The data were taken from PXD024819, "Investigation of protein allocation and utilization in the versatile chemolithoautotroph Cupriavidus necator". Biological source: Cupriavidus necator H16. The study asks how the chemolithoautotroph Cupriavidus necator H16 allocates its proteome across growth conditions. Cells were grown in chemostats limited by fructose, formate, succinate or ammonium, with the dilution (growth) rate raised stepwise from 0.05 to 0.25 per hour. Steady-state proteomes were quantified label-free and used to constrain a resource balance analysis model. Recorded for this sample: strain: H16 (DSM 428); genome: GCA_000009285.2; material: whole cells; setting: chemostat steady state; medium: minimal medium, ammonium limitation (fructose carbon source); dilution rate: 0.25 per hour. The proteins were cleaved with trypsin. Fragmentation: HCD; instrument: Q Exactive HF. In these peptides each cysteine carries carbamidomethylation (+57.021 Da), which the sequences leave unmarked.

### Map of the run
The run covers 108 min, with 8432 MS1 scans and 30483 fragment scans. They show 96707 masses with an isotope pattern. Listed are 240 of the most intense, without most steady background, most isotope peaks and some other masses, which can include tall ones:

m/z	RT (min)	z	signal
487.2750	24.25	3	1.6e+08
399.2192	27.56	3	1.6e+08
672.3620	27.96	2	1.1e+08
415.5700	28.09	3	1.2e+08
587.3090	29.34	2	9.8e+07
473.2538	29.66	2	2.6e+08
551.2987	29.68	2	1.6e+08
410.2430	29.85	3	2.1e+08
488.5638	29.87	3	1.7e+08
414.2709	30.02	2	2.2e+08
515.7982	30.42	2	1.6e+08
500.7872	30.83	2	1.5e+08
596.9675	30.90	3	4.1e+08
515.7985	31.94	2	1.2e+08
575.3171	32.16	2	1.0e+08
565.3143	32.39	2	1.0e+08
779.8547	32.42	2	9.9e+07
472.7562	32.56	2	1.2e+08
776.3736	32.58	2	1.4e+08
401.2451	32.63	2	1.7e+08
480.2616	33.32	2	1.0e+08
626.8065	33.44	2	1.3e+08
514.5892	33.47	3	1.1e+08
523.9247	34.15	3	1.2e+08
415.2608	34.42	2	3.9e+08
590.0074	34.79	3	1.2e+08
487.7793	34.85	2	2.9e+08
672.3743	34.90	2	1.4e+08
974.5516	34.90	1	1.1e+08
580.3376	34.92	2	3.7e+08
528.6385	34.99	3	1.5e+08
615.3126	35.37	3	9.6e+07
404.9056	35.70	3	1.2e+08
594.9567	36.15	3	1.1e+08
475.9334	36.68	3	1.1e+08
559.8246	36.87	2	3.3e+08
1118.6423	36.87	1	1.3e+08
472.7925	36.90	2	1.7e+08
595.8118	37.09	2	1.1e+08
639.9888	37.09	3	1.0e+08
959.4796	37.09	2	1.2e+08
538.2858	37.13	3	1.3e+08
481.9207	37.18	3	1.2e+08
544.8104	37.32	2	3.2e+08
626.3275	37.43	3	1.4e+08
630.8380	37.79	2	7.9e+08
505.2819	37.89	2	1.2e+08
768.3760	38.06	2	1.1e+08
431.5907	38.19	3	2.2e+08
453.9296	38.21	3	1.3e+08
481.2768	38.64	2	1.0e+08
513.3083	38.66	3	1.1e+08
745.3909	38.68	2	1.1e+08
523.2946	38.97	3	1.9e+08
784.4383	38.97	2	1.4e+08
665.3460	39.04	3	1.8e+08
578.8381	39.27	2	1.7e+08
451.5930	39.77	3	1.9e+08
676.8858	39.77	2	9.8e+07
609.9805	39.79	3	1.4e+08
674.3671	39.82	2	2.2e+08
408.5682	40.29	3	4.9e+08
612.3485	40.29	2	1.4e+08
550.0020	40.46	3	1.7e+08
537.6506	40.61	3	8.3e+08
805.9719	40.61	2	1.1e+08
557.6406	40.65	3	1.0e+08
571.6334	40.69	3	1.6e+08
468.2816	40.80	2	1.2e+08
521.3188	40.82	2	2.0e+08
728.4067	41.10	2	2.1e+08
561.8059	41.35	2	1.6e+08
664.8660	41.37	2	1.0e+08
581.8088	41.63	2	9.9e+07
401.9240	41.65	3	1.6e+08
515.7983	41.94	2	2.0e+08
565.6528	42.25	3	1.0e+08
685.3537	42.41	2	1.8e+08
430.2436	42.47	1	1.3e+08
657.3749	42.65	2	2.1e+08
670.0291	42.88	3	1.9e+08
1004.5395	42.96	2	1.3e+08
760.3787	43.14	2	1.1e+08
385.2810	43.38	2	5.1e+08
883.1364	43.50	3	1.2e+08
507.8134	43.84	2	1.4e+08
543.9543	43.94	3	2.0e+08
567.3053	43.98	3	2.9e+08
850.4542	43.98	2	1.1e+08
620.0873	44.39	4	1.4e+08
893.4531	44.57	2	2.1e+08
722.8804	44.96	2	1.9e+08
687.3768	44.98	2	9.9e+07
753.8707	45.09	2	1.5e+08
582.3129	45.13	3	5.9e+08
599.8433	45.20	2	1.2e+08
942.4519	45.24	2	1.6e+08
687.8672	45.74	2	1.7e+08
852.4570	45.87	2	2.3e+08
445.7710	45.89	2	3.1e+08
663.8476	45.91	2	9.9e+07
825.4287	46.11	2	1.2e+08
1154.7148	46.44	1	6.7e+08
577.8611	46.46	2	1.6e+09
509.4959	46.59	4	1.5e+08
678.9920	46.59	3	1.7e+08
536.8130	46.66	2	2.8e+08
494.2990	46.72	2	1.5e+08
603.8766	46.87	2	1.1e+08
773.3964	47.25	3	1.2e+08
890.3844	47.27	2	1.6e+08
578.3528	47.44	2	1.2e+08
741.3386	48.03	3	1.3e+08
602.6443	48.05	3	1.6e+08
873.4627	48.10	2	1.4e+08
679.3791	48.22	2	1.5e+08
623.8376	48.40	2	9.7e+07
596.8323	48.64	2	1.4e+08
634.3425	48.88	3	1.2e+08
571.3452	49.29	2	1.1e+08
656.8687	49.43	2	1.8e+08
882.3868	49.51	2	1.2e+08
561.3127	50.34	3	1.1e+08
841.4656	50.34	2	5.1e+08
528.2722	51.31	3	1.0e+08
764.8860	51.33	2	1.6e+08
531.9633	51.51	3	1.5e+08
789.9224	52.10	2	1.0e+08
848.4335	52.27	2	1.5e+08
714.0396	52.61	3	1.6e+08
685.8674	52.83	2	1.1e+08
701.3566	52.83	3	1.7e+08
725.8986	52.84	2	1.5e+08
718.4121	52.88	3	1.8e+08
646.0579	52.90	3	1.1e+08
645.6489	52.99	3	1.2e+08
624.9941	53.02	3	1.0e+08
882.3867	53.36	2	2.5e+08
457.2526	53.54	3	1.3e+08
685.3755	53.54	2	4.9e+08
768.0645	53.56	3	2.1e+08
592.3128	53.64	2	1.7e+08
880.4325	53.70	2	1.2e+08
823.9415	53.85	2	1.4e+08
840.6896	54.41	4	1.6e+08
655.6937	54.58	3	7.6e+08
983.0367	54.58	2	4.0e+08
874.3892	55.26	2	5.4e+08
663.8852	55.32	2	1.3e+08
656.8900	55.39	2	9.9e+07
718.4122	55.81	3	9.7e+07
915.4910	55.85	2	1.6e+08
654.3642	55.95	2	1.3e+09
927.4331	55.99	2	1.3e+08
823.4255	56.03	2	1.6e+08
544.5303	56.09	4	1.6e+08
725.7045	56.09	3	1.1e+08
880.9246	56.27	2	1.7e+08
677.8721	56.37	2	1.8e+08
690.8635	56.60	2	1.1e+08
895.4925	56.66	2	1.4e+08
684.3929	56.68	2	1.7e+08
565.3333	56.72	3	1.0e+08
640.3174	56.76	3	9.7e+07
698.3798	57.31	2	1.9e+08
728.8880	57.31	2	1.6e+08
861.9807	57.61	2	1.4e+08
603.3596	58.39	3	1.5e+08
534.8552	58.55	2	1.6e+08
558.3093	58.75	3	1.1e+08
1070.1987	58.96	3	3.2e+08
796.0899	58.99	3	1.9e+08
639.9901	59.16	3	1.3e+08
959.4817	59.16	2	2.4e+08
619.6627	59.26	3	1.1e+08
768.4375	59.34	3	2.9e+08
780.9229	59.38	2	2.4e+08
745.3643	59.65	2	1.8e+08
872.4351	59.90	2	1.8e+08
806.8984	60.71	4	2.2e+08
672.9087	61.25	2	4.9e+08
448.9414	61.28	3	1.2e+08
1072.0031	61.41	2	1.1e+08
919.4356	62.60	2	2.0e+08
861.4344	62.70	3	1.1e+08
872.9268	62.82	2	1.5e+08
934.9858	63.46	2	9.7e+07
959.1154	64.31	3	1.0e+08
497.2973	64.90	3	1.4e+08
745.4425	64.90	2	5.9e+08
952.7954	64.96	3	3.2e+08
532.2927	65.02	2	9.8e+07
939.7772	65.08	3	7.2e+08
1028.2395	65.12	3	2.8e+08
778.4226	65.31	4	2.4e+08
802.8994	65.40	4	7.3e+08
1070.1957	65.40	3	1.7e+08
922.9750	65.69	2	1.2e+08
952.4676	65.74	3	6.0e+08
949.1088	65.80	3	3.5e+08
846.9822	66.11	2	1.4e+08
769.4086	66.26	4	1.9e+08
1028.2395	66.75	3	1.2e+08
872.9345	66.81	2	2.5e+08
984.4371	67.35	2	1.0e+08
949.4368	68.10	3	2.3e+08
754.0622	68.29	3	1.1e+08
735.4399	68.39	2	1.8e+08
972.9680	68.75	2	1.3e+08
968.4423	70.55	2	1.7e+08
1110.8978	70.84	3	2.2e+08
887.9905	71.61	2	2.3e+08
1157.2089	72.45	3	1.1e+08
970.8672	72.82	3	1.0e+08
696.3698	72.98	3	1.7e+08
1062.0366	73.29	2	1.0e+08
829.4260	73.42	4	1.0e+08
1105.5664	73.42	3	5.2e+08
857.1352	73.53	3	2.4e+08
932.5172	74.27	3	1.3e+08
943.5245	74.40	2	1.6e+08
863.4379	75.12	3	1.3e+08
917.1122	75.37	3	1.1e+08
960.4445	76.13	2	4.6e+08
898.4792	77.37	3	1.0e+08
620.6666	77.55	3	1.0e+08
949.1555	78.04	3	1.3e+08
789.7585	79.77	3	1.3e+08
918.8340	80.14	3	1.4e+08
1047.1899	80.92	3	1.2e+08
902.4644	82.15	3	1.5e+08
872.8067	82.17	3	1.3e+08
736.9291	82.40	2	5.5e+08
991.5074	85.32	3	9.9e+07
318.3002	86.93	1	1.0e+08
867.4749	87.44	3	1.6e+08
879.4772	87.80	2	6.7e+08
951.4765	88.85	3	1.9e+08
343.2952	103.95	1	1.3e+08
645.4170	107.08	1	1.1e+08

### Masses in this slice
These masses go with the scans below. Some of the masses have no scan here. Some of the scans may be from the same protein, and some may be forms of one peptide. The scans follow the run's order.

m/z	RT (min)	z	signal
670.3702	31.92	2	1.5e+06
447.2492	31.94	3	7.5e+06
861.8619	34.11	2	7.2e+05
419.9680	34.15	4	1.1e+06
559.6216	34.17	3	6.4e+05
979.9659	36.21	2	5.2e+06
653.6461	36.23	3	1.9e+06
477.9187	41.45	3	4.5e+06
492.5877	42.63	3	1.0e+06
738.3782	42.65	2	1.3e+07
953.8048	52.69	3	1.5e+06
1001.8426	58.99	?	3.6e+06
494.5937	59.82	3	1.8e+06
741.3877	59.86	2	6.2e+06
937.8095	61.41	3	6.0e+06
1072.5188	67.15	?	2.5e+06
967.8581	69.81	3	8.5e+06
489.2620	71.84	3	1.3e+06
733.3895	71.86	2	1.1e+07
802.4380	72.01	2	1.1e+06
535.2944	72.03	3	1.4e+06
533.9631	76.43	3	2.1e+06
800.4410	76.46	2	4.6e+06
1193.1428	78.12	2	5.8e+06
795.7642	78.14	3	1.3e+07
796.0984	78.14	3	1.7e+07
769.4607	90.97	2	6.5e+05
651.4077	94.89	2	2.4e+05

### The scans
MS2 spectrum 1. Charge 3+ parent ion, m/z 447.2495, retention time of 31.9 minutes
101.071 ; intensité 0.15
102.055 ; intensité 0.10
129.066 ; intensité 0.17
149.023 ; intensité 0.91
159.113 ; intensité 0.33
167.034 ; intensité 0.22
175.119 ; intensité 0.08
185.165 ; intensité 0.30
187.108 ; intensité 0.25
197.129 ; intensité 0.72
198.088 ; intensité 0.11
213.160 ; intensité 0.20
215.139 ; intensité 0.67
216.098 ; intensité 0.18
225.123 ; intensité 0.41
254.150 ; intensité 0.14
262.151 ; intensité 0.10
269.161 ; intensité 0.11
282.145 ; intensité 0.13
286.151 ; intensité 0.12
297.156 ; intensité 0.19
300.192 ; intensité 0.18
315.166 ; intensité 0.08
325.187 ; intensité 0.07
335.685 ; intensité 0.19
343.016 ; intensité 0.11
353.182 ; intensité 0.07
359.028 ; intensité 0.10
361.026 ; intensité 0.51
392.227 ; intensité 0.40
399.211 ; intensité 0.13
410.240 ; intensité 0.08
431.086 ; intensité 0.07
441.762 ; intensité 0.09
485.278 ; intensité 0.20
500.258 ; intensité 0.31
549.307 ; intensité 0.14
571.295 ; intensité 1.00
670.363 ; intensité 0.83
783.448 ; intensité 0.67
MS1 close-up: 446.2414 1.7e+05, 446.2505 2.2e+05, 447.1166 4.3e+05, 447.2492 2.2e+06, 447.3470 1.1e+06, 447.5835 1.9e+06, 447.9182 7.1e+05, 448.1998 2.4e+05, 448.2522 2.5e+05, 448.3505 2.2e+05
Peak assignments: 175.119 y1 +R, 262.151 y2 +S, 399.211 y3 +H, 500.258 y4 +T, 571.295 y5 +A, 286.151 y5++, 670.363 y6 +V, 335.685 y6++, 783.448 y7 +L, 392.227 y7++, 441.762 y8++ +V, 485.278 y9++ +S, 549.307 y11++ +GA, 225.123 b2-H2O, 282.145 b3-H2O, 353.182 b4-H2O, 102.055 a1, 215.139 a2, 101.071 internal-GA-CO, 129.066 internal-GA, 159.113 internal-SV-CO, 185.165 internal-VL-CO, 187.108 internal-SV, 198.088 internal-GAS-H2O, 213.160 internal-VL, 216.098 internal-GAS, 300.192 internal-SVL, 315.166 internal-GASV
Candidate peptides:
1. ELGASVLVATHSR [high]

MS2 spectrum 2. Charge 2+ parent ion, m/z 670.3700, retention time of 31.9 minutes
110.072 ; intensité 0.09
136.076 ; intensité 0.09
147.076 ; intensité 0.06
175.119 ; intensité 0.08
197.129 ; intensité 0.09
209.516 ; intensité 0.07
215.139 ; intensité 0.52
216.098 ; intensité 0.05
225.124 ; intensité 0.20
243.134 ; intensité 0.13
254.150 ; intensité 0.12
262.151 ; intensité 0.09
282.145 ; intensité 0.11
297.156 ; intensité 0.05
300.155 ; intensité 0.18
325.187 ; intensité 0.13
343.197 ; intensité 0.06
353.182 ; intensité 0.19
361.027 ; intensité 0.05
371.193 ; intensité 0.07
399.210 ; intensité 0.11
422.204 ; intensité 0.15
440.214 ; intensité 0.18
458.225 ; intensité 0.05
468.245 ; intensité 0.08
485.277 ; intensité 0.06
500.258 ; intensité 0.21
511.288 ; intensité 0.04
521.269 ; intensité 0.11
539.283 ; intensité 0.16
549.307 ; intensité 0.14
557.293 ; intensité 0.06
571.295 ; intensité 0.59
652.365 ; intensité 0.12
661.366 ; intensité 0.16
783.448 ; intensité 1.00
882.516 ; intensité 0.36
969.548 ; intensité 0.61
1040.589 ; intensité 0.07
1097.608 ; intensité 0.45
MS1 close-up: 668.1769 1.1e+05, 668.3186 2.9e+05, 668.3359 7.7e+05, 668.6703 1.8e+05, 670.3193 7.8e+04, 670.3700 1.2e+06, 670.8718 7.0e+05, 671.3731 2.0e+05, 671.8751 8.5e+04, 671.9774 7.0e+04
The same neutral mass as scan 1, in a different charge state and at about the same time. The peaks in common include that scan's y1, y2, y3, y4, y5, y7, y9++ and y11++.
Peak assignments: 175.119 y1 +R, 262.151 y2 +S, 399.210 y3 +H, 500.258 y4 +T, 571.295 y5 +A, 783.448 y7 +LV, 882.516 y8 +V, 969.548 y9 +S, 485.277 y9++, 1040.589 y10 +A, 1097.608 y11 +G, 549.307 y11++, 243.134 b2 +EL, 300.155 b3 +G, 371.193 b4 +A, 458.225 b5 +S, 557.293 b6 +V, 225.124 b2-H2O, 282.145 b3-H2O, 353.182 b4-H2O, 440.214 b5-H2O, 539.283 b6-H2O, 652.365 b7-H2O, 215.139 a2, 343.197 a4, 661.366 parent-H2O++, 216.098 internal-GAS, 110.072 Imm-H
Candidate peptides:
1. ELGASVLVATHSR [high]

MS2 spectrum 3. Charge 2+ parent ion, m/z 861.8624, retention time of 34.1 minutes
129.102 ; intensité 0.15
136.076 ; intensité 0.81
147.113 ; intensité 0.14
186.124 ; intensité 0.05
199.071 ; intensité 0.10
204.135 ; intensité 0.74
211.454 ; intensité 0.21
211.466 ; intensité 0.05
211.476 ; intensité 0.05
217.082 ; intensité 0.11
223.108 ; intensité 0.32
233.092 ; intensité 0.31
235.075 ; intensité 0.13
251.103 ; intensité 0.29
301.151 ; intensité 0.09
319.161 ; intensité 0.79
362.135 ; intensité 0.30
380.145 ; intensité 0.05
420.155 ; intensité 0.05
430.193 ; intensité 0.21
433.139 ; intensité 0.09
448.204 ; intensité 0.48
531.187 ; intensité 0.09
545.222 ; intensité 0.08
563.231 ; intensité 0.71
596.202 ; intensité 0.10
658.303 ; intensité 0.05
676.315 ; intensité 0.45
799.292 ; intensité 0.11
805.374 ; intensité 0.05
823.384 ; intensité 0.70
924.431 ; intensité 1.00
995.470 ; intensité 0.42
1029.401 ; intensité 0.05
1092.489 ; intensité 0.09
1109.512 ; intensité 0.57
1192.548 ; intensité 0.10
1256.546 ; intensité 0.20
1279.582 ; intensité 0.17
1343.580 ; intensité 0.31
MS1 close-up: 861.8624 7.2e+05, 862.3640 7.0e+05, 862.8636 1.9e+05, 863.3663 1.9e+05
Peak assignments: 147.113 y1 +K, 204.135 y2 +G, 319.161 y3 +N(deam), 448.204 y4 +E, 563.231 y5 +D, 676.315 y6 +L, 823.384 y7 +F, 924.431 y8 +T, 995.470 y9 +A, 1109.512 y10 +N, 1256.546 y11 +M(ox), 1343.580 y12 +S, 251.103 b2 +YS, 380.145 b3 +E, 799.292 b7, 129.102 y1-H2O, 186.124 y2-H2O, 301.151 y3-H2O, 430.193 y4-H2O, 545.222 y5-H2O, 658.303 y6-H2O, 805.374 y7-H2O, 1092.489 y10-NH3, 1192.548 y11-CH4SO, 1279.582 y12-CH4SO, 233.092 b2-H2O, 362.135 b3-H2O, 596.202 b5-H2O, 1029.401 b9-H2O, 223.108 a2, 199.071 internal-SE-H2O, 217.082 internal-SE, 235.075 internal-SM(ox), 420.155 internal-SM(ox)NA, 136.076 Imm-Y
Candidate peptides:
1. YSESM(ox)NATFLDEN(deam)GK [high]

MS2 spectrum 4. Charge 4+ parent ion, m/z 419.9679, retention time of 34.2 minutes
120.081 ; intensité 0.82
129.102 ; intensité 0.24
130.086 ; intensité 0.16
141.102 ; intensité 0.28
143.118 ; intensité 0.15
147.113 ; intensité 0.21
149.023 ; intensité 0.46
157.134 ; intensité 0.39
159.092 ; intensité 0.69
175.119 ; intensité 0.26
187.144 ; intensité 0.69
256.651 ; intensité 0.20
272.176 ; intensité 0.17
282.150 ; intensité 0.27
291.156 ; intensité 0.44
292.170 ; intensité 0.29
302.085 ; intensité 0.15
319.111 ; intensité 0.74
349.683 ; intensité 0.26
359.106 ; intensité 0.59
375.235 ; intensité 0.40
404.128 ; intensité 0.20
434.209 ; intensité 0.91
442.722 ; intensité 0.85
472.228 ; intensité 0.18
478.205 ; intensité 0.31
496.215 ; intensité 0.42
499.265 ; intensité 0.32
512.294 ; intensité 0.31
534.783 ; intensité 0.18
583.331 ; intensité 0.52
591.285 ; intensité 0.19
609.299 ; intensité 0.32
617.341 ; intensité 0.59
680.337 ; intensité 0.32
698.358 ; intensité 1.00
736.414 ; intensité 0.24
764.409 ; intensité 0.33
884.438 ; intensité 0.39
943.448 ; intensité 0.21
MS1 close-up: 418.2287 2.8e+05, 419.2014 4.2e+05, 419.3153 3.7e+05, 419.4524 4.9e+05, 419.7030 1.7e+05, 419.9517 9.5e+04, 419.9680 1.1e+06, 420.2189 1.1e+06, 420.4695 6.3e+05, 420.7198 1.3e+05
Peak assignments: 175.119 y1 +R, 375.235 y3 +SI, 512.294 y4 +H, 256.651 y4++, 583.331 y5 +A, 292.170 y5++, 698.358 y6 +D, 349.683 y6++, 884.438 y7 +W, 442.722 y7++, 499.265 y8++ +L, 534.783 y9++ +A, 496.215 b5, 609.299 b6 +I, 680.337 b7 +A, 434.209 y7-NH3++, 478.205 b5-H2O, 591.285 b6-H2O, 159.092 Imm-W
Candidate peptides:
1. AEHGTIALWDAHSIR [high]

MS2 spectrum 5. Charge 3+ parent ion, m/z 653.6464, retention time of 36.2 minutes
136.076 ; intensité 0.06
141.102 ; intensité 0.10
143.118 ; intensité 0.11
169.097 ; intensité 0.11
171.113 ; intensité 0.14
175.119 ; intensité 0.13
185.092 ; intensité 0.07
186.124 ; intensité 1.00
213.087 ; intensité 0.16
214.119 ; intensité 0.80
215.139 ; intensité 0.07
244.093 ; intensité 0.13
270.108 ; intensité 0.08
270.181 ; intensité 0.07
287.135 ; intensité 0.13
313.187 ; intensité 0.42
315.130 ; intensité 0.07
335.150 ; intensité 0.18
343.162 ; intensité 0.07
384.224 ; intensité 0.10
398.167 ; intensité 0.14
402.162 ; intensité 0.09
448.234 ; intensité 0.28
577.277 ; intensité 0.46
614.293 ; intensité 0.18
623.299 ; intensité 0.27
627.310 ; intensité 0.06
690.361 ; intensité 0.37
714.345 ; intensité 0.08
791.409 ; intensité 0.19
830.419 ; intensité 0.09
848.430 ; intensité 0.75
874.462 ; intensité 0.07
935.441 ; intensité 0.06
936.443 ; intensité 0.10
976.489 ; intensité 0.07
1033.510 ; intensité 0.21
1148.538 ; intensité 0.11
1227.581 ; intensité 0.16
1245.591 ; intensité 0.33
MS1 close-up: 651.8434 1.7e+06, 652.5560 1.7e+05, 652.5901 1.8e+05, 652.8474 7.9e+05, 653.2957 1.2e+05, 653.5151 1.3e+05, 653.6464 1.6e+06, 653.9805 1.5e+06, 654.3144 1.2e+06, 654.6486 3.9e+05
Peak assignments: 175.119 y1 +R, 335.150 y2 +C, 448.234 y3 +I, 577.277 y4 +E, 690.361 y5 +L, 791.409 y6 +T, 848.430 y7 +G, 976.489 y8 +Q, 1033.510 y9 +G, 1148.538 y10 +D, 1245.591 y11 +P, 623.299 y11++, 214.119 b2 +NV, 313.187 b3 +V, 384.224 b4 +A, 627.310 b7 +GDA, 714.345 b8 +S, 830.419 y7-H2O, 1227.581 y11-H2O, 614.293 y11-H2O++, 186.124 a2, 143.118 internal-VA-CO, 171.113 internal-VA, 185.092 internal-SP, 213.087 internal-PD, 215.139 internal-TL, 244.093 internal-AGD, 270.108 internal-PDG, 270.181 internal-VVA, 287.135 internal-QGT, 315.130 internal-AGDA, 343.162 internal-VAGD, 398.167 internal-PDGQ
Candidate peptides:
1. NVVAGDASPDGQGTLEICR [high]

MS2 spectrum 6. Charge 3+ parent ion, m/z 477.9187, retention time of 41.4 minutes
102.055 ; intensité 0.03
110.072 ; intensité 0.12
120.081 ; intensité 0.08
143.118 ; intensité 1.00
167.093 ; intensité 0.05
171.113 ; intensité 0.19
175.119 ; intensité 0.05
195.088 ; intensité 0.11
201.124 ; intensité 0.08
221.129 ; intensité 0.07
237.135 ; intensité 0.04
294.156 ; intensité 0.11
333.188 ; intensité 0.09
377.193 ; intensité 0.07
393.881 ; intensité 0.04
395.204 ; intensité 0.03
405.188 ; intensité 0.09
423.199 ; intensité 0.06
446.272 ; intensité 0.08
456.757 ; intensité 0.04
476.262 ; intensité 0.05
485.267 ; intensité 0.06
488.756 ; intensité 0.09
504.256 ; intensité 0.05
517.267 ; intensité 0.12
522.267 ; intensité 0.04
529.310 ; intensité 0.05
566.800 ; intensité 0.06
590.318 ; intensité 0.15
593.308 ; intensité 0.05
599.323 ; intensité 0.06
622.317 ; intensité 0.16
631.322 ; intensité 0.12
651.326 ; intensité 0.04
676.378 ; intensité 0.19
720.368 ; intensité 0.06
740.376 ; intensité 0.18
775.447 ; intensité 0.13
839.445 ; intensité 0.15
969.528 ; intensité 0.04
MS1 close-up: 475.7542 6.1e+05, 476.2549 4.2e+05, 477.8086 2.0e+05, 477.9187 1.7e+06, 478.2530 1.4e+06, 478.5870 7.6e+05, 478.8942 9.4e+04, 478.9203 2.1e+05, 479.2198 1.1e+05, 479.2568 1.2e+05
Peak assignments: 175.119 y1 +R, 333.188 y3 +GT, 446.272 y4 +L, 740.376 y6 +FM(ox), 488.756 y8++ +HV, 517.267 y9++ +G, 566.800 y10++ +V, 631.322 y11++ +E, 171.113 b2 +GI, 593.308 b6, 839.445 b8 +VF, 529.310 y5-CH4SO, 676.378 y6-CH4SO, 775.447 y7-CH4SO, 456.757 y8-CH4SO++, 969.528 y9-CH4SO, 485.267 y9-CH4SO++, 599.323 y11-CH4SO++, 622.317 y11-H2O++, 143.118 a2, 167.093 internal-GH-CO, 195.088 internal-GH, 237.135 internal-HV, 294.156 internal-VGH, 423.199 internal-EVGH, 102.055 Imm-E, 110.072 Imm-H, 120.081 Imm-F
Candidate peptides:
1. GIEVGHVFM(ox)LGTR [high]

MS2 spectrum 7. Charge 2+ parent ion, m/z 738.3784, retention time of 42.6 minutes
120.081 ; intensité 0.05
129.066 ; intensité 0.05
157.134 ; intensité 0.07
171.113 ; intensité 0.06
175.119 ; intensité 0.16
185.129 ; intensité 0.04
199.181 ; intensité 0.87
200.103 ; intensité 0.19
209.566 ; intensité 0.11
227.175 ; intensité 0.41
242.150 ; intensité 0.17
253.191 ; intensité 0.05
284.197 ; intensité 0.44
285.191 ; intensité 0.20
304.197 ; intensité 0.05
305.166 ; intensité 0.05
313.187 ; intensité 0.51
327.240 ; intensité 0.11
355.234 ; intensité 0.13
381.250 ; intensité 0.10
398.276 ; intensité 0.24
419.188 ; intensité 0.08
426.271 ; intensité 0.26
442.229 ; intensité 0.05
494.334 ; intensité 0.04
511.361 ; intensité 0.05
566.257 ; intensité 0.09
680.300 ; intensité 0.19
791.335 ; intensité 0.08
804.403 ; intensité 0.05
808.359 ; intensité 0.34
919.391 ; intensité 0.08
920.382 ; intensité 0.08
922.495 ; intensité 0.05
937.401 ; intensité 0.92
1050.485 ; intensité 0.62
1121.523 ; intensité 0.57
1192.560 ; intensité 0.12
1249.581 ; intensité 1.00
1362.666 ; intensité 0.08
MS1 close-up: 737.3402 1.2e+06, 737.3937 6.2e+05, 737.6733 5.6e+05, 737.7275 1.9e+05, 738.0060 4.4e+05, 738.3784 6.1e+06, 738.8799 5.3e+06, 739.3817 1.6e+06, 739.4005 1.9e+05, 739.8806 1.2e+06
Peak assignments: 175.119 y1 +R, 419.188 y3 +DE, 566.257 y4 +F, 680.300 y5 +N, 808.359 y6 +Q, 937.401 y7 +E, 1050.485 y8 +I, 1121.523 y9 +A, 1192.560 y10 +A, 1249.581 y11 +G, 1362.666 y12 +L, 227.175 b2 +IL, 284.197 b3 +G, 355.234 b4 +A, 426.271 b5 +A, 791.335 y6-NH3, 919.391 y7-H2O, 920.382 y7-NH3, 199.181 a2, 327.240 a4, 398.276 a5, 129.066 internal-GA, 157.134 internal-AI-CO, 171.113 internal-LG, 185.129 internal-AI, 200.103 internal-GAA, 242.150 internal-LGA, 313.187 internal-LGAA, 442.229 internal-AIEQ, 120.081 Imm-F
Candidate peptides:
1. ILGAAIEQNFDER [high]

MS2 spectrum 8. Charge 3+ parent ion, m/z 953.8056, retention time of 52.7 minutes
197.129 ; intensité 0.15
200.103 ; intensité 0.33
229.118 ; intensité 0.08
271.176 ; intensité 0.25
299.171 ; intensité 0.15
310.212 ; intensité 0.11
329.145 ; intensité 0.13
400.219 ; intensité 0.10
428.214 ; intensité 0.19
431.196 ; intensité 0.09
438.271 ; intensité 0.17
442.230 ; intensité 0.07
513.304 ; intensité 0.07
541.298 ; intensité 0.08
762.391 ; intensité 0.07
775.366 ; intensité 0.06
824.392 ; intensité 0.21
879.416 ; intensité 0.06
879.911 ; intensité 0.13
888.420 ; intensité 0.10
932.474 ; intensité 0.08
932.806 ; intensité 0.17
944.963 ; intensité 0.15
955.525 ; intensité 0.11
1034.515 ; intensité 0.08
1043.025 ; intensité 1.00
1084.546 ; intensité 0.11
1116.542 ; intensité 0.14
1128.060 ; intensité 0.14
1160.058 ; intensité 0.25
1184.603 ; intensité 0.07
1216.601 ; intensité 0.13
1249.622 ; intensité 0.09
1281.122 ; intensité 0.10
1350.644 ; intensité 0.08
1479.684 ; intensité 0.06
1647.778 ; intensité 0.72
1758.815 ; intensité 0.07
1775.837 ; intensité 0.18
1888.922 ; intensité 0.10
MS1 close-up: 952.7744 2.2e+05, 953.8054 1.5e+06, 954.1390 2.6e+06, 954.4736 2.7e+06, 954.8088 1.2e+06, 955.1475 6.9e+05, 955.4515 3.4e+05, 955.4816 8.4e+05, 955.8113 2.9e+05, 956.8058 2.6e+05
Peak assignments: 762.391 y6, 1350.644 y10, 1479.684 y11 +E, 1647.778 y13 +PA, 824.392 y13++, 1775.837 y14 +Q, 888.420 y14++, 1888.922 y15 +I, 944.963 y15++, 1043.025 y17++ +PV, 1116.542 y18++ +M(ox), 1160.058 y19++ +S, 1216.601 y20++ +L, 1281.122 y21++ +E, 200.103 b3 +AGA, 299.171 b4 +V, 428.214 b5 +E, 541.298 b6 +L, 775.366 b8 +SM(ox), 431.196 y3-NH3, 1758.815 y14-NH3, 879.416 y14-H2O++, 879.911 y14-NH3++, 1034.515 y17-NH3++, 1084.546 y18-CH4SO++, 1128.060 y19-CH4SO++, 1184.603 y20-CH4SO++, 271.176 a4, 400.219 a5, 513.304 a6, 932.474 parent-CH4SO+++, 197.129 internal-PV, 229.118 internal-VE, 310.212 internal-PVI, 438.271 internal-PVIQ, 932.806 parent-CH4SO+++ isotope
Candidate peptides:
1. AGAVELSM(ox)PVIQPAELW(diox)QETGRWDK [medium]

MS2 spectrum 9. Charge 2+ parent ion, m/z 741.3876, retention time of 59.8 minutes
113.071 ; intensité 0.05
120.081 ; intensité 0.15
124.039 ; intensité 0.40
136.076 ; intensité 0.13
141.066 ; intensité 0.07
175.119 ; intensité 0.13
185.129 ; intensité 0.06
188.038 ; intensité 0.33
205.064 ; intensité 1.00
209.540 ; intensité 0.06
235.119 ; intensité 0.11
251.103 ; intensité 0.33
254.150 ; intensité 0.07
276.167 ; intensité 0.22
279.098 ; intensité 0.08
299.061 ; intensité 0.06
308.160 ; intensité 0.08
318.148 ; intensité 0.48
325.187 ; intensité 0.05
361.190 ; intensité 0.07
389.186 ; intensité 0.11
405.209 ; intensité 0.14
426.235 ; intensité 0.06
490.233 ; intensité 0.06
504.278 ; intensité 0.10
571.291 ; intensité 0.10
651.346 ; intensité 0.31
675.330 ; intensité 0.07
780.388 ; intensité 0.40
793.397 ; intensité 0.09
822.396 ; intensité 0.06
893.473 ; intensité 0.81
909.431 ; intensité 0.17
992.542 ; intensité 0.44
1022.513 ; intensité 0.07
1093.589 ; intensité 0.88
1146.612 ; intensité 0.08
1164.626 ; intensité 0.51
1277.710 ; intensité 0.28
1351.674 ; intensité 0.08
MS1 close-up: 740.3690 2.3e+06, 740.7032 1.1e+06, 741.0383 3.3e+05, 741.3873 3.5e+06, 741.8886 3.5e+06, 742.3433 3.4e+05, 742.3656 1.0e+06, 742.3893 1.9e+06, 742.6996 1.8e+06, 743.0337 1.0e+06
Peak assignments: 175.119 y1 +R, 276.167 y2 +T, 405.209 y3 +E, 504.278 y4 +V, 651.346 y5 +F, 780.388 y6 +E, 893.473 y7 +L, 992.542 y8 +V, 1093.589 y9 +T, 1164.626 y10 +A, 1277.710 y11 +L, 205.064 b2 +GM(ox), 318.148 b3 +L, 389.186 b4 +A, 490.233 b5 +T, 1146.612 y10-H2O, 141.066 b2-CH4SO, 254.150 b3-CH4SO, 325.187 b4-CH4SO, 426.235 b5-CH4SO, 571.291 b6-H2O, 361.190 a4, 185.129 internal-LA, 120.081 Imm-F
Candidate peptides:
1. GM(ox)LATVLEFVETR [high]

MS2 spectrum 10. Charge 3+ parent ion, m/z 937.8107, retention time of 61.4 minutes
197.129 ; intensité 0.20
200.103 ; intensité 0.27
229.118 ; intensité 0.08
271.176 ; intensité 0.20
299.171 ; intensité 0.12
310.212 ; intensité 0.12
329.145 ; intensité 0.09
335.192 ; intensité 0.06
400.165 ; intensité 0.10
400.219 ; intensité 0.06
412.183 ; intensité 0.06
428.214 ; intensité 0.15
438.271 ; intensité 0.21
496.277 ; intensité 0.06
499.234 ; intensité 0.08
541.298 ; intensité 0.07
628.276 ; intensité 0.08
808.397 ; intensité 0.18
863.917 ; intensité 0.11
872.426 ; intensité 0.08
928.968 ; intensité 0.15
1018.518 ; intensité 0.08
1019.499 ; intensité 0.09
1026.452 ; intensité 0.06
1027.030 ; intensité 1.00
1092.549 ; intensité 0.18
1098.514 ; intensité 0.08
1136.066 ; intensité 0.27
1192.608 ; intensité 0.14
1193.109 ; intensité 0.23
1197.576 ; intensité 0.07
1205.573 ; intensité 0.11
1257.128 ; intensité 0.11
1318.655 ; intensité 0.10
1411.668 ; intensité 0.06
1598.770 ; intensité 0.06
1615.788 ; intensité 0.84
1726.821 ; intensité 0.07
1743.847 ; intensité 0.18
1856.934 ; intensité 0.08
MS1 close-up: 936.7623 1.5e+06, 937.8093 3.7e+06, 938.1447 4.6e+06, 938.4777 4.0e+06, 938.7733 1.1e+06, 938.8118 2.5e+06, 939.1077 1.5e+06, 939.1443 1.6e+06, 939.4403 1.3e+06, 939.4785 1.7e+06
Peak assignments: 1019.499 y8, 1205.573 y9 +W, 1318.655 y10 +L, 1615.788 y13 +PAE, 808.397 y13++, 1743.847 y14 +Q, 872.426 y14++, 1856.934 y15 +I, 928.968 y15++, 1027.030 y17++ +PV, 1092.549 y18++ +M, 1136.066 y19++ +S, 1192.608 y20++ +L, 1257.128 y21++ +E, 200.103 b3 +AGA, 299.171 b4 +V, 428.214 b5 +E, 541.298 b6 +L, 1598.770 y13-NH3, 1726.821 y14-NH3, 863.917 y14-NH3++, 1018.518 y17-NH3++, 271.176 a4, 400.219 a5, 197.129 internal-PV, 229.118 internal-VE, 310.212 internal-PVI, 438.271 internal-PVIQ, 1193.109 y20++ isotope
Candidate peptides:
1. AGAVELSMPVIQPAELWQETGRWDK [high]

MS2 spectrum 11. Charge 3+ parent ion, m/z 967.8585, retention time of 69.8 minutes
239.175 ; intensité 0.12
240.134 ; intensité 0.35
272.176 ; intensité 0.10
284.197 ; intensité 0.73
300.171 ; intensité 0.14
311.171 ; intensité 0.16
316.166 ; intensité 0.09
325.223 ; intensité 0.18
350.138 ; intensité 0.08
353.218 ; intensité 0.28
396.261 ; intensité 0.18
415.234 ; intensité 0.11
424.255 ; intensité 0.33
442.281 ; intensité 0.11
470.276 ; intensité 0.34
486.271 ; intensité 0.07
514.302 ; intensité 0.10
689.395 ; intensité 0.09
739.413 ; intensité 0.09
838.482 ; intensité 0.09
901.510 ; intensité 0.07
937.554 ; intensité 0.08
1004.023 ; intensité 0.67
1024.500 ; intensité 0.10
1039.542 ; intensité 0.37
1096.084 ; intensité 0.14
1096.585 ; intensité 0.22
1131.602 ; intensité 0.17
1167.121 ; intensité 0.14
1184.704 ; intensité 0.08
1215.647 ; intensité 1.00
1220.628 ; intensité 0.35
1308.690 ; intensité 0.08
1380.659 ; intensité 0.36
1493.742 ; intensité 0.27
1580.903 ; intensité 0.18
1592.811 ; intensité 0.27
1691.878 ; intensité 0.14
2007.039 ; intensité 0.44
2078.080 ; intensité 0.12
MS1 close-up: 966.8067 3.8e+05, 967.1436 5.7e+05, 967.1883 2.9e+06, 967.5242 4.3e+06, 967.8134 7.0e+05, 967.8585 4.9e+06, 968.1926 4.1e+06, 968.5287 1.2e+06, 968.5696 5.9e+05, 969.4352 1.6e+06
Peak assignments: 689.395 y6, 1024.500 y9 +GYD, 1220.628 y11 +PV, 1380.659 y12 +C, 1493.742 y13 +I, 1592.811 y14 +V, 1691.878 y15 +V, 2007.039 y18 +PFA, 1004.023 y18++, 2078.080 y19 +A, 1039.542 y19++, 1096.084 y20++ +I, 1131.602 y21++ +A, 1167.121 y22++ +A, 1215.647 y23++ +P, 1308.690 y24++ +W, 284.197 b3 +GII, 470.276 b4 +W, 442.281 a4, 240.134 internal-PAA, 272.176 internal-IW-CO, 300.171 internal-IW, 316.166 internal-APF, 353.218 internal-PAAI, 415.234 internal-PFAV, 424.255 internal-PAAIA, 514.302 internal-PFAVV, 1096.585 y20++ isotope
Candidate peptides:
1. GIIWPAAIAPFAVVICPVGYDRSEAVK at M+2 [high]

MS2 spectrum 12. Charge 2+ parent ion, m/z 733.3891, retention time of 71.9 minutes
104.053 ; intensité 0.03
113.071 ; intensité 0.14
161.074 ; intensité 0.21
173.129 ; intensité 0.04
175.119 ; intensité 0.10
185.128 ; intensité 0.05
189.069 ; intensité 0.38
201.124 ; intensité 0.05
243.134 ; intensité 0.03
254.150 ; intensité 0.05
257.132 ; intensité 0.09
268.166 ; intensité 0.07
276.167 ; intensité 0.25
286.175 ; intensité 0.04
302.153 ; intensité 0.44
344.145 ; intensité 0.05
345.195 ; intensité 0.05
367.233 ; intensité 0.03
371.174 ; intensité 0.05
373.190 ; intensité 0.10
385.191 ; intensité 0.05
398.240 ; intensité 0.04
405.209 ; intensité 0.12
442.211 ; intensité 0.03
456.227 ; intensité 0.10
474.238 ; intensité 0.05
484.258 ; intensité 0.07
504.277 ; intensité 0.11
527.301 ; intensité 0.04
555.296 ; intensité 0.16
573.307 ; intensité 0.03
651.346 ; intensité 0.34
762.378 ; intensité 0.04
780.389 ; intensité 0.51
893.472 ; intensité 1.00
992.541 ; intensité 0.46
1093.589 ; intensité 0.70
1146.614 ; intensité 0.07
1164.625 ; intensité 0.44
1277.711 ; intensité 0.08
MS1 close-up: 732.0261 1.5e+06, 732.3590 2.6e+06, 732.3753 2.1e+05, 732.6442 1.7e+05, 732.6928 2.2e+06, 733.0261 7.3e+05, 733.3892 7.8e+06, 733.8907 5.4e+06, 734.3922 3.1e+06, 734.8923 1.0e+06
Against scan 9, this peptide measures about 16.00 Da lighter. The peaks in common include that scan's y4, y5, y6, y7, y8, y9, y10 and y11. Moved by the same mass: scan 9's b2 to 189.069, b3 to 302.153, b4 to 373.190, b5 to 474.238.
Peak assignments: 175.119 y1 +R, 276.167 y2 +T, 405.209 y3 +E, 504.277 y4 +V, 651.346 y5 +F, 780.389 y6 +E, 893.472 y7 +L, 992.541 y8 +V, 1093.589 y9 +T, 1164.625 y10 +A, 1277.711 y11 +L, 189.069 b2 +GM, 302.153 b3 +L, 373.190 b4 +A, 474.238 b5 +T, 573.307 b6 +V, 762.378 y6-H2O, 1146.614 y10-H2O, 456.227 b5-H2O, 555.296 b6-H2O, 161.074 a2, 345.195 a4, 173.129 internal-TV-CO, 185.128 internal-LA, 201.124 internal-TV, 243.134 internal-LE, 268.166 internal-LAT-H2O, 286.175 internal-LAT, 104.053 Imm-M
Candidate peptides:
1. GMLATVLEFVETR [high]

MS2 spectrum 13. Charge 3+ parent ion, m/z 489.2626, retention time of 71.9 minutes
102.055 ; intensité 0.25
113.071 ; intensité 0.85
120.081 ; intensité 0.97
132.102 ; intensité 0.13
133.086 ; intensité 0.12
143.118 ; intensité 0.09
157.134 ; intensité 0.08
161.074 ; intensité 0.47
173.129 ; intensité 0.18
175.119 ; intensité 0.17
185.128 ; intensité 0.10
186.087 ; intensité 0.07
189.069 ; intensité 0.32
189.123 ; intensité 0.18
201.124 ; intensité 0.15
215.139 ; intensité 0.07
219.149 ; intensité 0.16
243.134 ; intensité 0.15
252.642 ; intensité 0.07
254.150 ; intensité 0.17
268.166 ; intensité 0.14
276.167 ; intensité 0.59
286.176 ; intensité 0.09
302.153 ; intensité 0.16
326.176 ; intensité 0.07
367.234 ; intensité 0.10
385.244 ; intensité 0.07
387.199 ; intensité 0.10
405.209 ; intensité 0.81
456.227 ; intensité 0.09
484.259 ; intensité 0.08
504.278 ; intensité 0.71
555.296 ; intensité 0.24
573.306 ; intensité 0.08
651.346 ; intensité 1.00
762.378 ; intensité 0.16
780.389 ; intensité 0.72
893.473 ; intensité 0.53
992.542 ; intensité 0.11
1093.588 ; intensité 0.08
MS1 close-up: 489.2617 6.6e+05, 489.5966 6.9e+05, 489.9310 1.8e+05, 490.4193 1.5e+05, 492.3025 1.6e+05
The same neutral mass as scan 12, in a different charge state and at about the same time. Recurring here: scan 12's y2, y3, y4, y5, y6, y7, y8 and y9.
Peak assignments: 175.119 y1 +R, 276.167 y2 +T, 405.209 y3 +E, 504.278 y4 +V, 252.642 y4++, 651.346 y5 +F, 326.176 y5++, 780.389 y6 +E, 893.473 y7 +L, 992.542 y8 +V, 1093.588 y9 +T, 189.069 b2 +GM, 302.153 b3 +L, 573.306 b6 +ATV, 387.199 y3-H2O, 762.378 y6-H2O, 456.227 b5-H2O, 555.296 b6-H2O, 161.074 a2, 157.134 internal-LA-CO, 173.129 internal-TV-CO, 185.128 internal-LA, 201.124 internal-TV, 215.139 internal-LE-CO, 243.134 internal-LE, 268.166 internal-LAT-H2O, 286.176 internal-LAT, 385.244 internal-LATV, 102.055 Imm-E, 120.081 Imm-F
Candidate peptides:
1. GMLATVLEFVETR [high]

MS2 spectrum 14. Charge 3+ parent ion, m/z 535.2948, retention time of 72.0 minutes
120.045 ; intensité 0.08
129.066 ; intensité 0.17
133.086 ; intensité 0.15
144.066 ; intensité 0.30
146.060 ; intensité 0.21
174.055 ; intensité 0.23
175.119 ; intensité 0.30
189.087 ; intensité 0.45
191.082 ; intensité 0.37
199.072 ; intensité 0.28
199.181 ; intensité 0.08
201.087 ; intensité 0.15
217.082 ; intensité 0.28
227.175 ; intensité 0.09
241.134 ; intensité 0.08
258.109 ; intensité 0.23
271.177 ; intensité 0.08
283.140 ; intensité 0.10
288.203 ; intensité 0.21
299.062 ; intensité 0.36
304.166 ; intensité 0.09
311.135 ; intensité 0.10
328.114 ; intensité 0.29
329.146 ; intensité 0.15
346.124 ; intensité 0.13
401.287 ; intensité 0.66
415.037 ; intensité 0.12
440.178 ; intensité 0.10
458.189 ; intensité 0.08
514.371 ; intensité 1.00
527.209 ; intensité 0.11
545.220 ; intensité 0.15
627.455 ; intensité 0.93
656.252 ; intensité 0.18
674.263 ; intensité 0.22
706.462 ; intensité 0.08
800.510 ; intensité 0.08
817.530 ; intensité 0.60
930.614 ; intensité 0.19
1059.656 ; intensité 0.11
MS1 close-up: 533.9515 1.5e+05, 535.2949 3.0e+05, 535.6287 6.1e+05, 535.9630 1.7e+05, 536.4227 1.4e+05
Peak assignments: 175.119 y1 +R, 288.203 y2 +I, 401.287 y3 +L, 514.371 y4 +L, 627.455 y5 +L, 817.530 y6 +W(kyn), 930.614 y7 +I, 1059.656 y8 +E, 217.082 b2 +DT, 346.124 b3 +E, 545.220 b6 +AGA, 674.263 b7 +E, 271.177 y2-NH3, 800.510 y6-NH3, 199.072 b2-H2O, 328.114 b3-H2O, 527.209 b6-H2O, 656.252 b7-H2O, 189.087 a2, 129.066 internal-AG, 199.181 internal-LL-CO, 201.087 internal-EA, 227.175 internal-LL, 258.109 internal-EAG, 304.166 internal-IW(kyn), 329.146 internal-EAGA
Candidate peptides:
1. DTEAGAEIW(kyn)LLLIR [fairly high]

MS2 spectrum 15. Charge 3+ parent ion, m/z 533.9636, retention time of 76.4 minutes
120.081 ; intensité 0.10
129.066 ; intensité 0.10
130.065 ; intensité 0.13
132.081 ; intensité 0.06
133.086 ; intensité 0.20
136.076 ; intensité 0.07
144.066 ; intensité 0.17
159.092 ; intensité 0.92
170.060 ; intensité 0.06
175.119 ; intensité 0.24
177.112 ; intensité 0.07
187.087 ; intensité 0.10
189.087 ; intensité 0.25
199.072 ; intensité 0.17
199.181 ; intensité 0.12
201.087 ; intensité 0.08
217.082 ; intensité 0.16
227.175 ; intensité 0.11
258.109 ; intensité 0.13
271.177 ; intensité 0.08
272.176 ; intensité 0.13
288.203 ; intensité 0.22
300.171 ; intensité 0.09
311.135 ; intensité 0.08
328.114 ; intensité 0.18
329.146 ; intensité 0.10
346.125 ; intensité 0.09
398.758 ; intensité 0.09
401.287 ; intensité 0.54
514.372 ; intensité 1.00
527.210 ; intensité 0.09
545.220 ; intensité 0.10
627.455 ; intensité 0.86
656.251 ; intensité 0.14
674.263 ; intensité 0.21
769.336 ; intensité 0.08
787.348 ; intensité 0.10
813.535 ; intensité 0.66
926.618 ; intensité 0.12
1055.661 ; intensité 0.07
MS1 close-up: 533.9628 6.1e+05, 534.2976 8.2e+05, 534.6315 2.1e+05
Relative to scan 14, the neutral mass is about 3.99 Da lighter. Recurring here: scan 14's b3, b6, b7, y1, y2, y3, y4 and y5. Moved by the same mass: that scan's y6 to 813.535, y7 to 926.618, y8 to 1055.661.
Peak assignments: 175.119 y1 +R, 288.203 y2 +I, 401.287 y3 +L, 514.372 y4 +L, 627.455 y5 +L, 813.535 y6 +W, 926.618 y7 +I, 1055.661 y8 +E, 217.082 b2 +DT, 346.125 b3 +E, 545.220 b6 +AGA, 674.263 b7 +E, 787.348 b8 +I, 271.177 y2-NH3, 398.758 y6-NH3++, 199.072 b2-H2O, 328.114 b3-H2O, 527.210 b6-H2O, 656.251 b7-H2O, 769.336 b8-H2O, 189.087 a2, 129.066 internal-AG, 199.181 internal-LL-CO, 201.087 internal-EA, 227.175 internal-LL, 258.109 internal-EAG, 272.176 internal-IW-CO, 300.171 internal-IW, 329.146 internal-EAGA, 159.092 Imm-W
Candidate peptides:
1. DTEAGAEIWLLLIR [high]

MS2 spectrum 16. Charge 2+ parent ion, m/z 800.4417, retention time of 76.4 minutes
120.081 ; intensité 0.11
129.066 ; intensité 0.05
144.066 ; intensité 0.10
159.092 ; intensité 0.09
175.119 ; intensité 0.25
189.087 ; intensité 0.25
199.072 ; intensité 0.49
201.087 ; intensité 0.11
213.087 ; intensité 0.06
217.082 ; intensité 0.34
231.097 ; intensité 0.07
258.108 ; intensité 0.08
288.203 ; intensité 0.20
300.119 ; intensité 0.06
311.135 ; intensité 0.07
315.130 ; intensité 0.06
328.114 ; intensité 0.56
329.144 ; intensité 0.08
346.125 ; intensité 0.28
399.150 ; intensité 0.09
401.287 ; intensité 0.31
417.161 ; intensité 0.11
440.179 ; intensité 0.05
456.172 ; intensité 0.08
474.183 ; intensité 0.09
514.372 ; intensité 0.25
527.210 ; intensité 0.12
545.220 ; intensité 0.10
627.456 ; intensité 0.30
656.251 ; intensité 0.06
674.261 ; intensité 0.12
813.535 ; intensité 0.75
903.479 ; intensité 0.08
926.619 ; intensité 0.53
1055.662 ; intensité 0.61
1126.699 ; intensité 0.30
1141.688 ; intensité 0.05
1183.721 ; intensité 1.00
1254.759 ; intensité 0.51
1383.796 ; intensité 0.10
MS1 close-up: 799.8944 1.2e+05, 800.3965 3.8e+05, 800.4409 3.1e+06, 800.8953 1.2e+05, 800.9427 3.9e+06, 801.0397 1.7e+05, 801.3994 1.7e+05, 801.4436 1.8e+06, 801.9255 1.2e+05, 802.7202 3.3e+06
Same neutral mass as scan 15, at another charge and at about the same time. Recurring here: that scan's y1, y2, y3, y4, y5, y6, y7 and y8.
Peak assignments: 175.119 y1 +R, 288.203 y2 +I, 401.287 y3 +L, 514.372 y4 +L, 627.456 y5 +L, 813.535 y6 +W, 926.619 y7 +I, 1055.662 y8 +E, 1126.699 y9 +A, 1183.721 y10 +G, 1254.759 y11 +A, 1383.796 y12 +E, 217.082 b2 +DT, 346.125 b3 +E, 417.161 b4 +A, 474.183 b5 +G, 545.220 b6 +A, 674.261 b7 +E, 199.072 b2-H2O, 328.114 b3-H2O, 399.150 b4-H2O, 456.172 b5-H2O, 527.210 b6-H2O, 656.251 b7-H2O, 189.087 a2, 129.066 internal-AG, 201.087 internal-EA, 213.087 internal-TE-H2O, 231.097 internal-TE, 258.108 internal-EAG, 329.144 internal-EAGA, 159.092 Imm-W
Candidate peptides:
1. DTEAGAEIWLLLIR [high]

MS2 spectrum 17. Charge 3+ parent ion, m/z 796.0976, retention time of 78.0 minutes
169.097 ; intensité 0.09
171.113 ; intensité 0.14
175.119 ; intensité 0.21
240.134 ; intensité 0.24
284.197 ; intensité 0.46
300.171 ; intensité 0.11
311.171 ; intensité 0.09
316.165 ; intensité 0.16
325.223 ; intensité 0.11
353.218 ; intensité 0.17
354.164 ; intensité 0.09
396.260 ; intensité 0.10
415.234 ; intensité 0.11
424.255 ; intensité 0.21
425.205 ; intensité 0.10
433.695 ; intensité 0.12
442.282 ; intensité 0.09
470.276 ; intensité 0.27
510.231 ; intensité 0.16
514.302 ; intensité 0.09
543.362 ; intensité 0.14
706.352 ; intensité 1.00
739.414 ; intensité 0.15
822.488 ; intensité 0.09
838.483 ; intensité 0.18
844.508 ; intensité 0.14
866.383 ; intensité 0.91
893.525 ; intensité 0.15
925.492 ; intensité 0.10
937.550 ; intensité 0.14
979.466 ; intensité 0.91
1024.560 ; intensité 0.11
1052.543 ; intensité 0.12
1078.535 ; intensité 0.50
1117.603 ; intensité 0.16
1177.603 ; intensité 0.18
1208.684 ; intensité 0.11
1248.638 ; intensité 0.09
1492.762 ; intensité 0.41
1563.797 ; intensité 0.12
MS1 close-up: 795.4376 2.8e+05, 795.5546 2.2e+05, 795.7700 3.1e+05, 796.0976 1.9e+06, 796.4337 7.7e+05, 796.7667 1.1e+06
Peak assignments: 175.119 y1 +R, 510.231 y4 +GYD, 706.352 y6 +PV, 866.383 y7 +C, 433.695 y7++, 979.466 y8 +I, 1078.535 y9 +V, 1177.603 y10 +V, 1248.638 y11 +A, 1492.762 y13 +PF, 1563.797 y14 +A, 171.113 b2 +GI, 284.197 b3 +I, 470.276 b4 +W, 822.488 b8, 893.525 b9 +A, 1208.684 b12 +PFA, 442.282 a4, 169.097 internal-PA, 240.134 internal-PAA, 300.171 internal-IW, 316.165 internal-APF, 353.218 internal-PAAI, 415.234 internal-PFAV, 424.255 internal-PAAIA, 514.302 internal-PFAVV
Candidate peptides:
1. GIIWPAAIAPFAVVICPVGYDR at M+1 [high]

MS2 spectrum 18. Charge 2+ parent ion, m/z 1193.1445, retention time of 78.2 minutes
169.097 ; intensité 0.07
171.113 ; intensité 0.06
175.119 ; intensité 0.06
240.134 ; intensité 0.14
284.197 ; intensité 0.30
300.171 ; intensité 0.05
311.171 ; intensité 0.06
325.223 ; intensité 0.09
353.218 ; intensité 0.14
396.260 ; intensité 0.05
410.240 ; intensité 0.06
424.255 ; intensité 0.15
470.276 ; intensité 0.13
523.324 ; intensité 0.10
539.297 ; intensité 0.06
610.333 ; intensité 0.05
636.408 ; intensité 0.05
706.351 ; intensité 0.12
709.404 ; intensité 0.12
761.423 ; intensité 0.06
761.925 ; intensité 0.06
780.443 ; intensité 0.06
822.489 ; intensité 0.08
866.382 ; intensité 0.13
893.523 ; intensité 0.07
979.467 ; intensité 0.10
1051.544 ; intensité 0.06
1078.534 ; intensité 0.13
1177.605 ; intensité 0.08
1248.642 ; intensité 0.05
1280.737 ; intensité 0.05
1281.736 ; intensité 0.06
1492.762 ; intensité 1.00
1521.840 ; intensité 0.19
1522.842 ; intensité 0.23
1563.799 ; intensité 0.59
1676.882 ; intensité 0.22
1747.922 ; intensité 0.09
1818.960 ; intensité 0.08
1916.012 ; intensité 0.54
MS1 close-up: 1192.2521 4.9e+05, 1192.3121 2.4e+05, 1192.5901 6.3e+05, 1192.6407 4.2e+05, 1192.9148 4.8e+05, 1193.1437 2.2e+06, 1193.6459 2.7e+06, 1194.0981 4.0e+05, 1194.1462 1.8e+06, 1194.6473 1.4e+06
Peak assignments: 175.119 y1 +R, 706.351 y6, 866.382 y7 +C, 979.467 y8 +I, 1078.534 y9 +V, 1177.605 y10 +V, 1248.642 y11 +A, 1492.762 y13 +PF, 1563.799 y14 +A, 1676.882 y15 +I, 1747.922 y16 +A, 1818.960 y17 +A, 1916.012 y18 +P, 1051.544 y19++ +W, 171.113 b2 +GI, 284.197 b3 +I, 470.276 b4 +W, 709.404 b7 +PAA, 822.489 b8 +I, 893.523 b9 +A, 169.097 internal-PA, 240.134 internal-PAA, 300.171 internal-IW, 353.218 internal-PAAI, 424.255 internal-PAAIA
Candidate peptides:
1. GIIWPAAIAPFAVVICPVGYDR [high]

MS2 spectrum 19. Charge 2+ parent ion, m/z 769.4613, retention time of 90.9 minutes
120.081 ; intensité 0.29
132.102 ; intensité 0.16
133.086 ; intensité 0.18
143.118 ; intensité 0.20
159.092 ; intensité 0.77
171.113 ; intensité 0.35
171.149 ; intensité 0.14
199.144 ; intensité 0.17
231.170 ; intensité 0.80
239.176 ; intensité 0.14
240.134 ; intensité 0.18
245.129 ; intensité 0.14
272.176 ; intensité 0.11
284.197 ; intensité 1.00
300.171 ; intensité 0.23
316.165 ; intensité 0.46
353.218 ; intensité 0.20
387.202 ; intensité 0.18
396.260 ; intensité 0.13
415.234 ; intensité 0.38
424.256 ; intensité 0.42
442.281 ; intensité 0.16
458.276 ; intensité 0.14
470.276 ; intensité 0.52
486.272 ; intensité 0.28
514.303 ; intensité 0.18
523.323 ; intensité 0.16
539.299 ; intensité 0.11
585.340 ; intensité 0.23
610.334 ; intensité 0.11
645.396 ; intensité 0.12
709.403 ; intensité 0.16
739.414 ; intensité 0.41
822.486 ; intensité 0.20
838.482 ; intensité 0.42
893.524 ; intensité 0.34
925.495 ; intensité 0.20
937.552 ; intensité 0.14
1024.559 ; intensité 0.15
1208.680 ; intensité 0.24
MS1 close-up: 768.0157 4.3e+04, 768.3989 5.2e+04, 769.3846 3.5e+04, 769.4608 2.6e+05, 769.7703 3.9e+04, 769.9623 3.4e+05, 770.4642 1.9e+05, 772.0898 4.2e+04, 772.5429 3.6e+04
Compared with scan 18, this peptide measures about 847.37 Da lighter. Shared peaks include that scan's b2, b3, b4, b7, b8 and b9. Moved by the same mass: that scan's y8 to 132.102 (y1 here), y9 to 231.170 (y2 here), y13 to 645.396 (y6 here).
Peak assignments: 132.102 y1 +I, 231.170 y2 +V, 645.396 y6, 171.113 b2 +GI, 284.197 b3 +I, 470.276 b4 +W, 709.403 b7 +PAA, 822.486 b8 +I, 893.524 b9 +A, 1208.680 b12 +PFA, 143.118 a2, 442.281 a4, 171.149 internal-VV-CO, 199.144 internal-VV, 240.134 internal-PAA, 245.129 internal-PF, 272.176 internal-IW-CO, 300.171 internal-IW, 316.165 internal-APF, 353.218 internal-PAAI, 387.202 internal-APFA, 415.234 internal-PFAV, 424.256 internal-PAAIA, 514.303 internal-PFAVV, 120.081 Imm-F, 159.092 Imm-W
Candidate peptides:
1. GIIWPAAIAPFAVVI [high]

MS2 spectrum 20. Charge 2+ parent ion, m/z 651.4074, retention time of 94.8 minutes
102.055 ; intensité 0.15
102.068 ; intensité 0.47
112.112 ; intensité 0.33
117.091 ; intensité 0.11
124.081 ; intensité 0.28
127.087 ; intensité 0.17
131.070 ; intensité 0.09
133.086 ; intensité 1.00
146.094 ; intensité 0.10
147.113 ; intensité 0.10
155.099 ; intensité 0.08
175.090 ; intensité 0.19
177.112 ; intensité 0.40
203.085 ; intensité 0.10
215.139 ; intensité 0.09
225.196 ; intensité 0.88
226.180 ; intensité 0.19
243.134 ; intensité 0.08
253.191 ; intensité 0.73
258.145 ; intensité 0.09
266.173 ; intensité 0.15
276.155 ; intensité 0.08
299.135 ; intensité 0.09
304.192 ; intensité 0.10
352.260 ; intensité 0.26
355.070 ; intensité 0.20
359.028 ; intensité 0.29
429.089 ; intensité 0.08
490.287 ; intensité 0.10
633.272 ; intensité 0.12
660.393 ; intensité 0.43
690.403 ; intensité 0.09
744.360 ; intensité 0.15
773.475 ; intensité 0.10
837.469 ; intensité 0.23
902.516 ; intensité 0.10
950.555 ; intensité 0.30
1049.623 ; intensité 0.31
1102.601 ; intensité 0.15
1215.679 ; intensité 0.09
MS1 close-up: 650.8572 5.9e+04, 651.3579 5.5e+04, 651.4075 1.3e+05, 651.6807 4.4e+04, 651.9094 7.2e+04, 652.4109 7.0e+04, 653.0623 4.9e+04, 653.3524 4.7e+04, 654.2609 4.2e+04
Peak assignments: 147.113 y1 +K, 690.403 y6, 837.469 y7 +F, 950.555 y8 +I, 1049.623 y9 +V, 253.191 b2 +(+26)-LL, 352.260 b3 +V, 112.112 a1, 225.196 a2, 102.055 Imm-E
Candidate peptides:
1. (+26)-LLVIFTELLSK [medium]

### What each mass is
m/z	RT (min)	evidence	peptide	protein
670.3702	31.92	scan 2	ELGASVLVATHSR	hutG1
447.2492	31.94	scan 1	ELGASVLVATHSR	hutG1
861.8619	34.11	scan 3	YSESM(ox)NATFLDEN(deam)GK	proS
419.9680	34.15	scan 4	AEHGTIALWDAHSIR	hutG1
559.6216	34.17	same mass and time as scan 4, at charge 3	AEHGTIALWDAHSIR	hutG1
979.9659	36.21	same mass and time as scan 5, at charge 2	NVVAGDASPDGQGTLEICR	proS
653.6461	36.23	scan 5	NVVAGDASPDGQGTLEICR	proS
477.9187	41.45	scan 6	GIEVGHVFM(ox)LGTR	proS
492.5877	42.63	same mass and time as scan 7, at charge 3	ILGAAIEQNFDER	proS
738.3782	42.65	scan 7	ILGAAIEQNFDER	proS
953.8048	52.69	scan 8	AGAVELSM(ox)PVIQPAELW(diox)QETGRWDK (uncertain)	proS, if the peptide is right
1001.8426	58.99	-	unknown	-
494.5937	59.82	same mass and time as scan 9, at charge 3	GM(ox)LATVLEFVETR	hutG1
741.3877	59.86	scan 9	GM(ox)LATVLEFVETR	hutG1
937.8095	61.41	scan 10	AGAVELSMPVIQPAELWQETGRWDK	proS
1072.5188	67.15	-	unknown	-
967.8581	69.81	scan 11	GIIWPAAIAPFAVVICPVGYDRSEAVK at M+2	proS
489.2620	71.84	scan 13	GMLATVLEFVETR	hutG1
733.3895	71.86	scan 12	GMLATVLEFVETR	hutG1
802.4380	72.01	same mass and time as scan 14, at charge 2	DTEAGAEIW(kyn)LLLIR	proS
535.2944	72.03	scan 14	DTEAGAEIW(kyn)LLLIR	proS
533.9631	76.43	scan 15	DTEAGAEIWLLLIR	proS
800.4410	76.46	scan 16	DTEAGAEIWLLLIR	proS
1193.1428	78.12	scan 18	GIIWPAAIAPFAVVICPVGYDR	proS
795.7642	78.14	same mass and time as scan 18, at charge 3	GIIWPAAIAPFAVVICPVGYDR	proS
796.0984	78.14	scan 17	GIIWPAAIAPFAVVICPVGYDR at M+1	proS
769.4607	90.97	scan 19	GIIWPAAIAPFAVVI	proS
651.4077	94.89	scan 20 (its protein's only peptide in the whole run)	(+26)-LLVIFTELLSK (uncertain)	phcA, if the peptide is right (rests on one peptide)

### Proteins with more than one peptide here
- Scans 1, 2, 4, 9, 12 and 13: 3 peptides of N-Formylglutamate amidohydrolase (hutG1, Q0K7D3). These scans cover residues 61-73, 143-157 and 258-270 of its 270 residues.
- Scans 3, 5, 6, 7, 10, 11, 14, 15, 16, 17, 18 and 19: 9 peptides of Proline--tRNA ligase (proS, Q0K6Q0). These scans cover residues 64-88, 286-299, 390-436 and 452-491 of its 573 residues. Scan 8 may belong here too.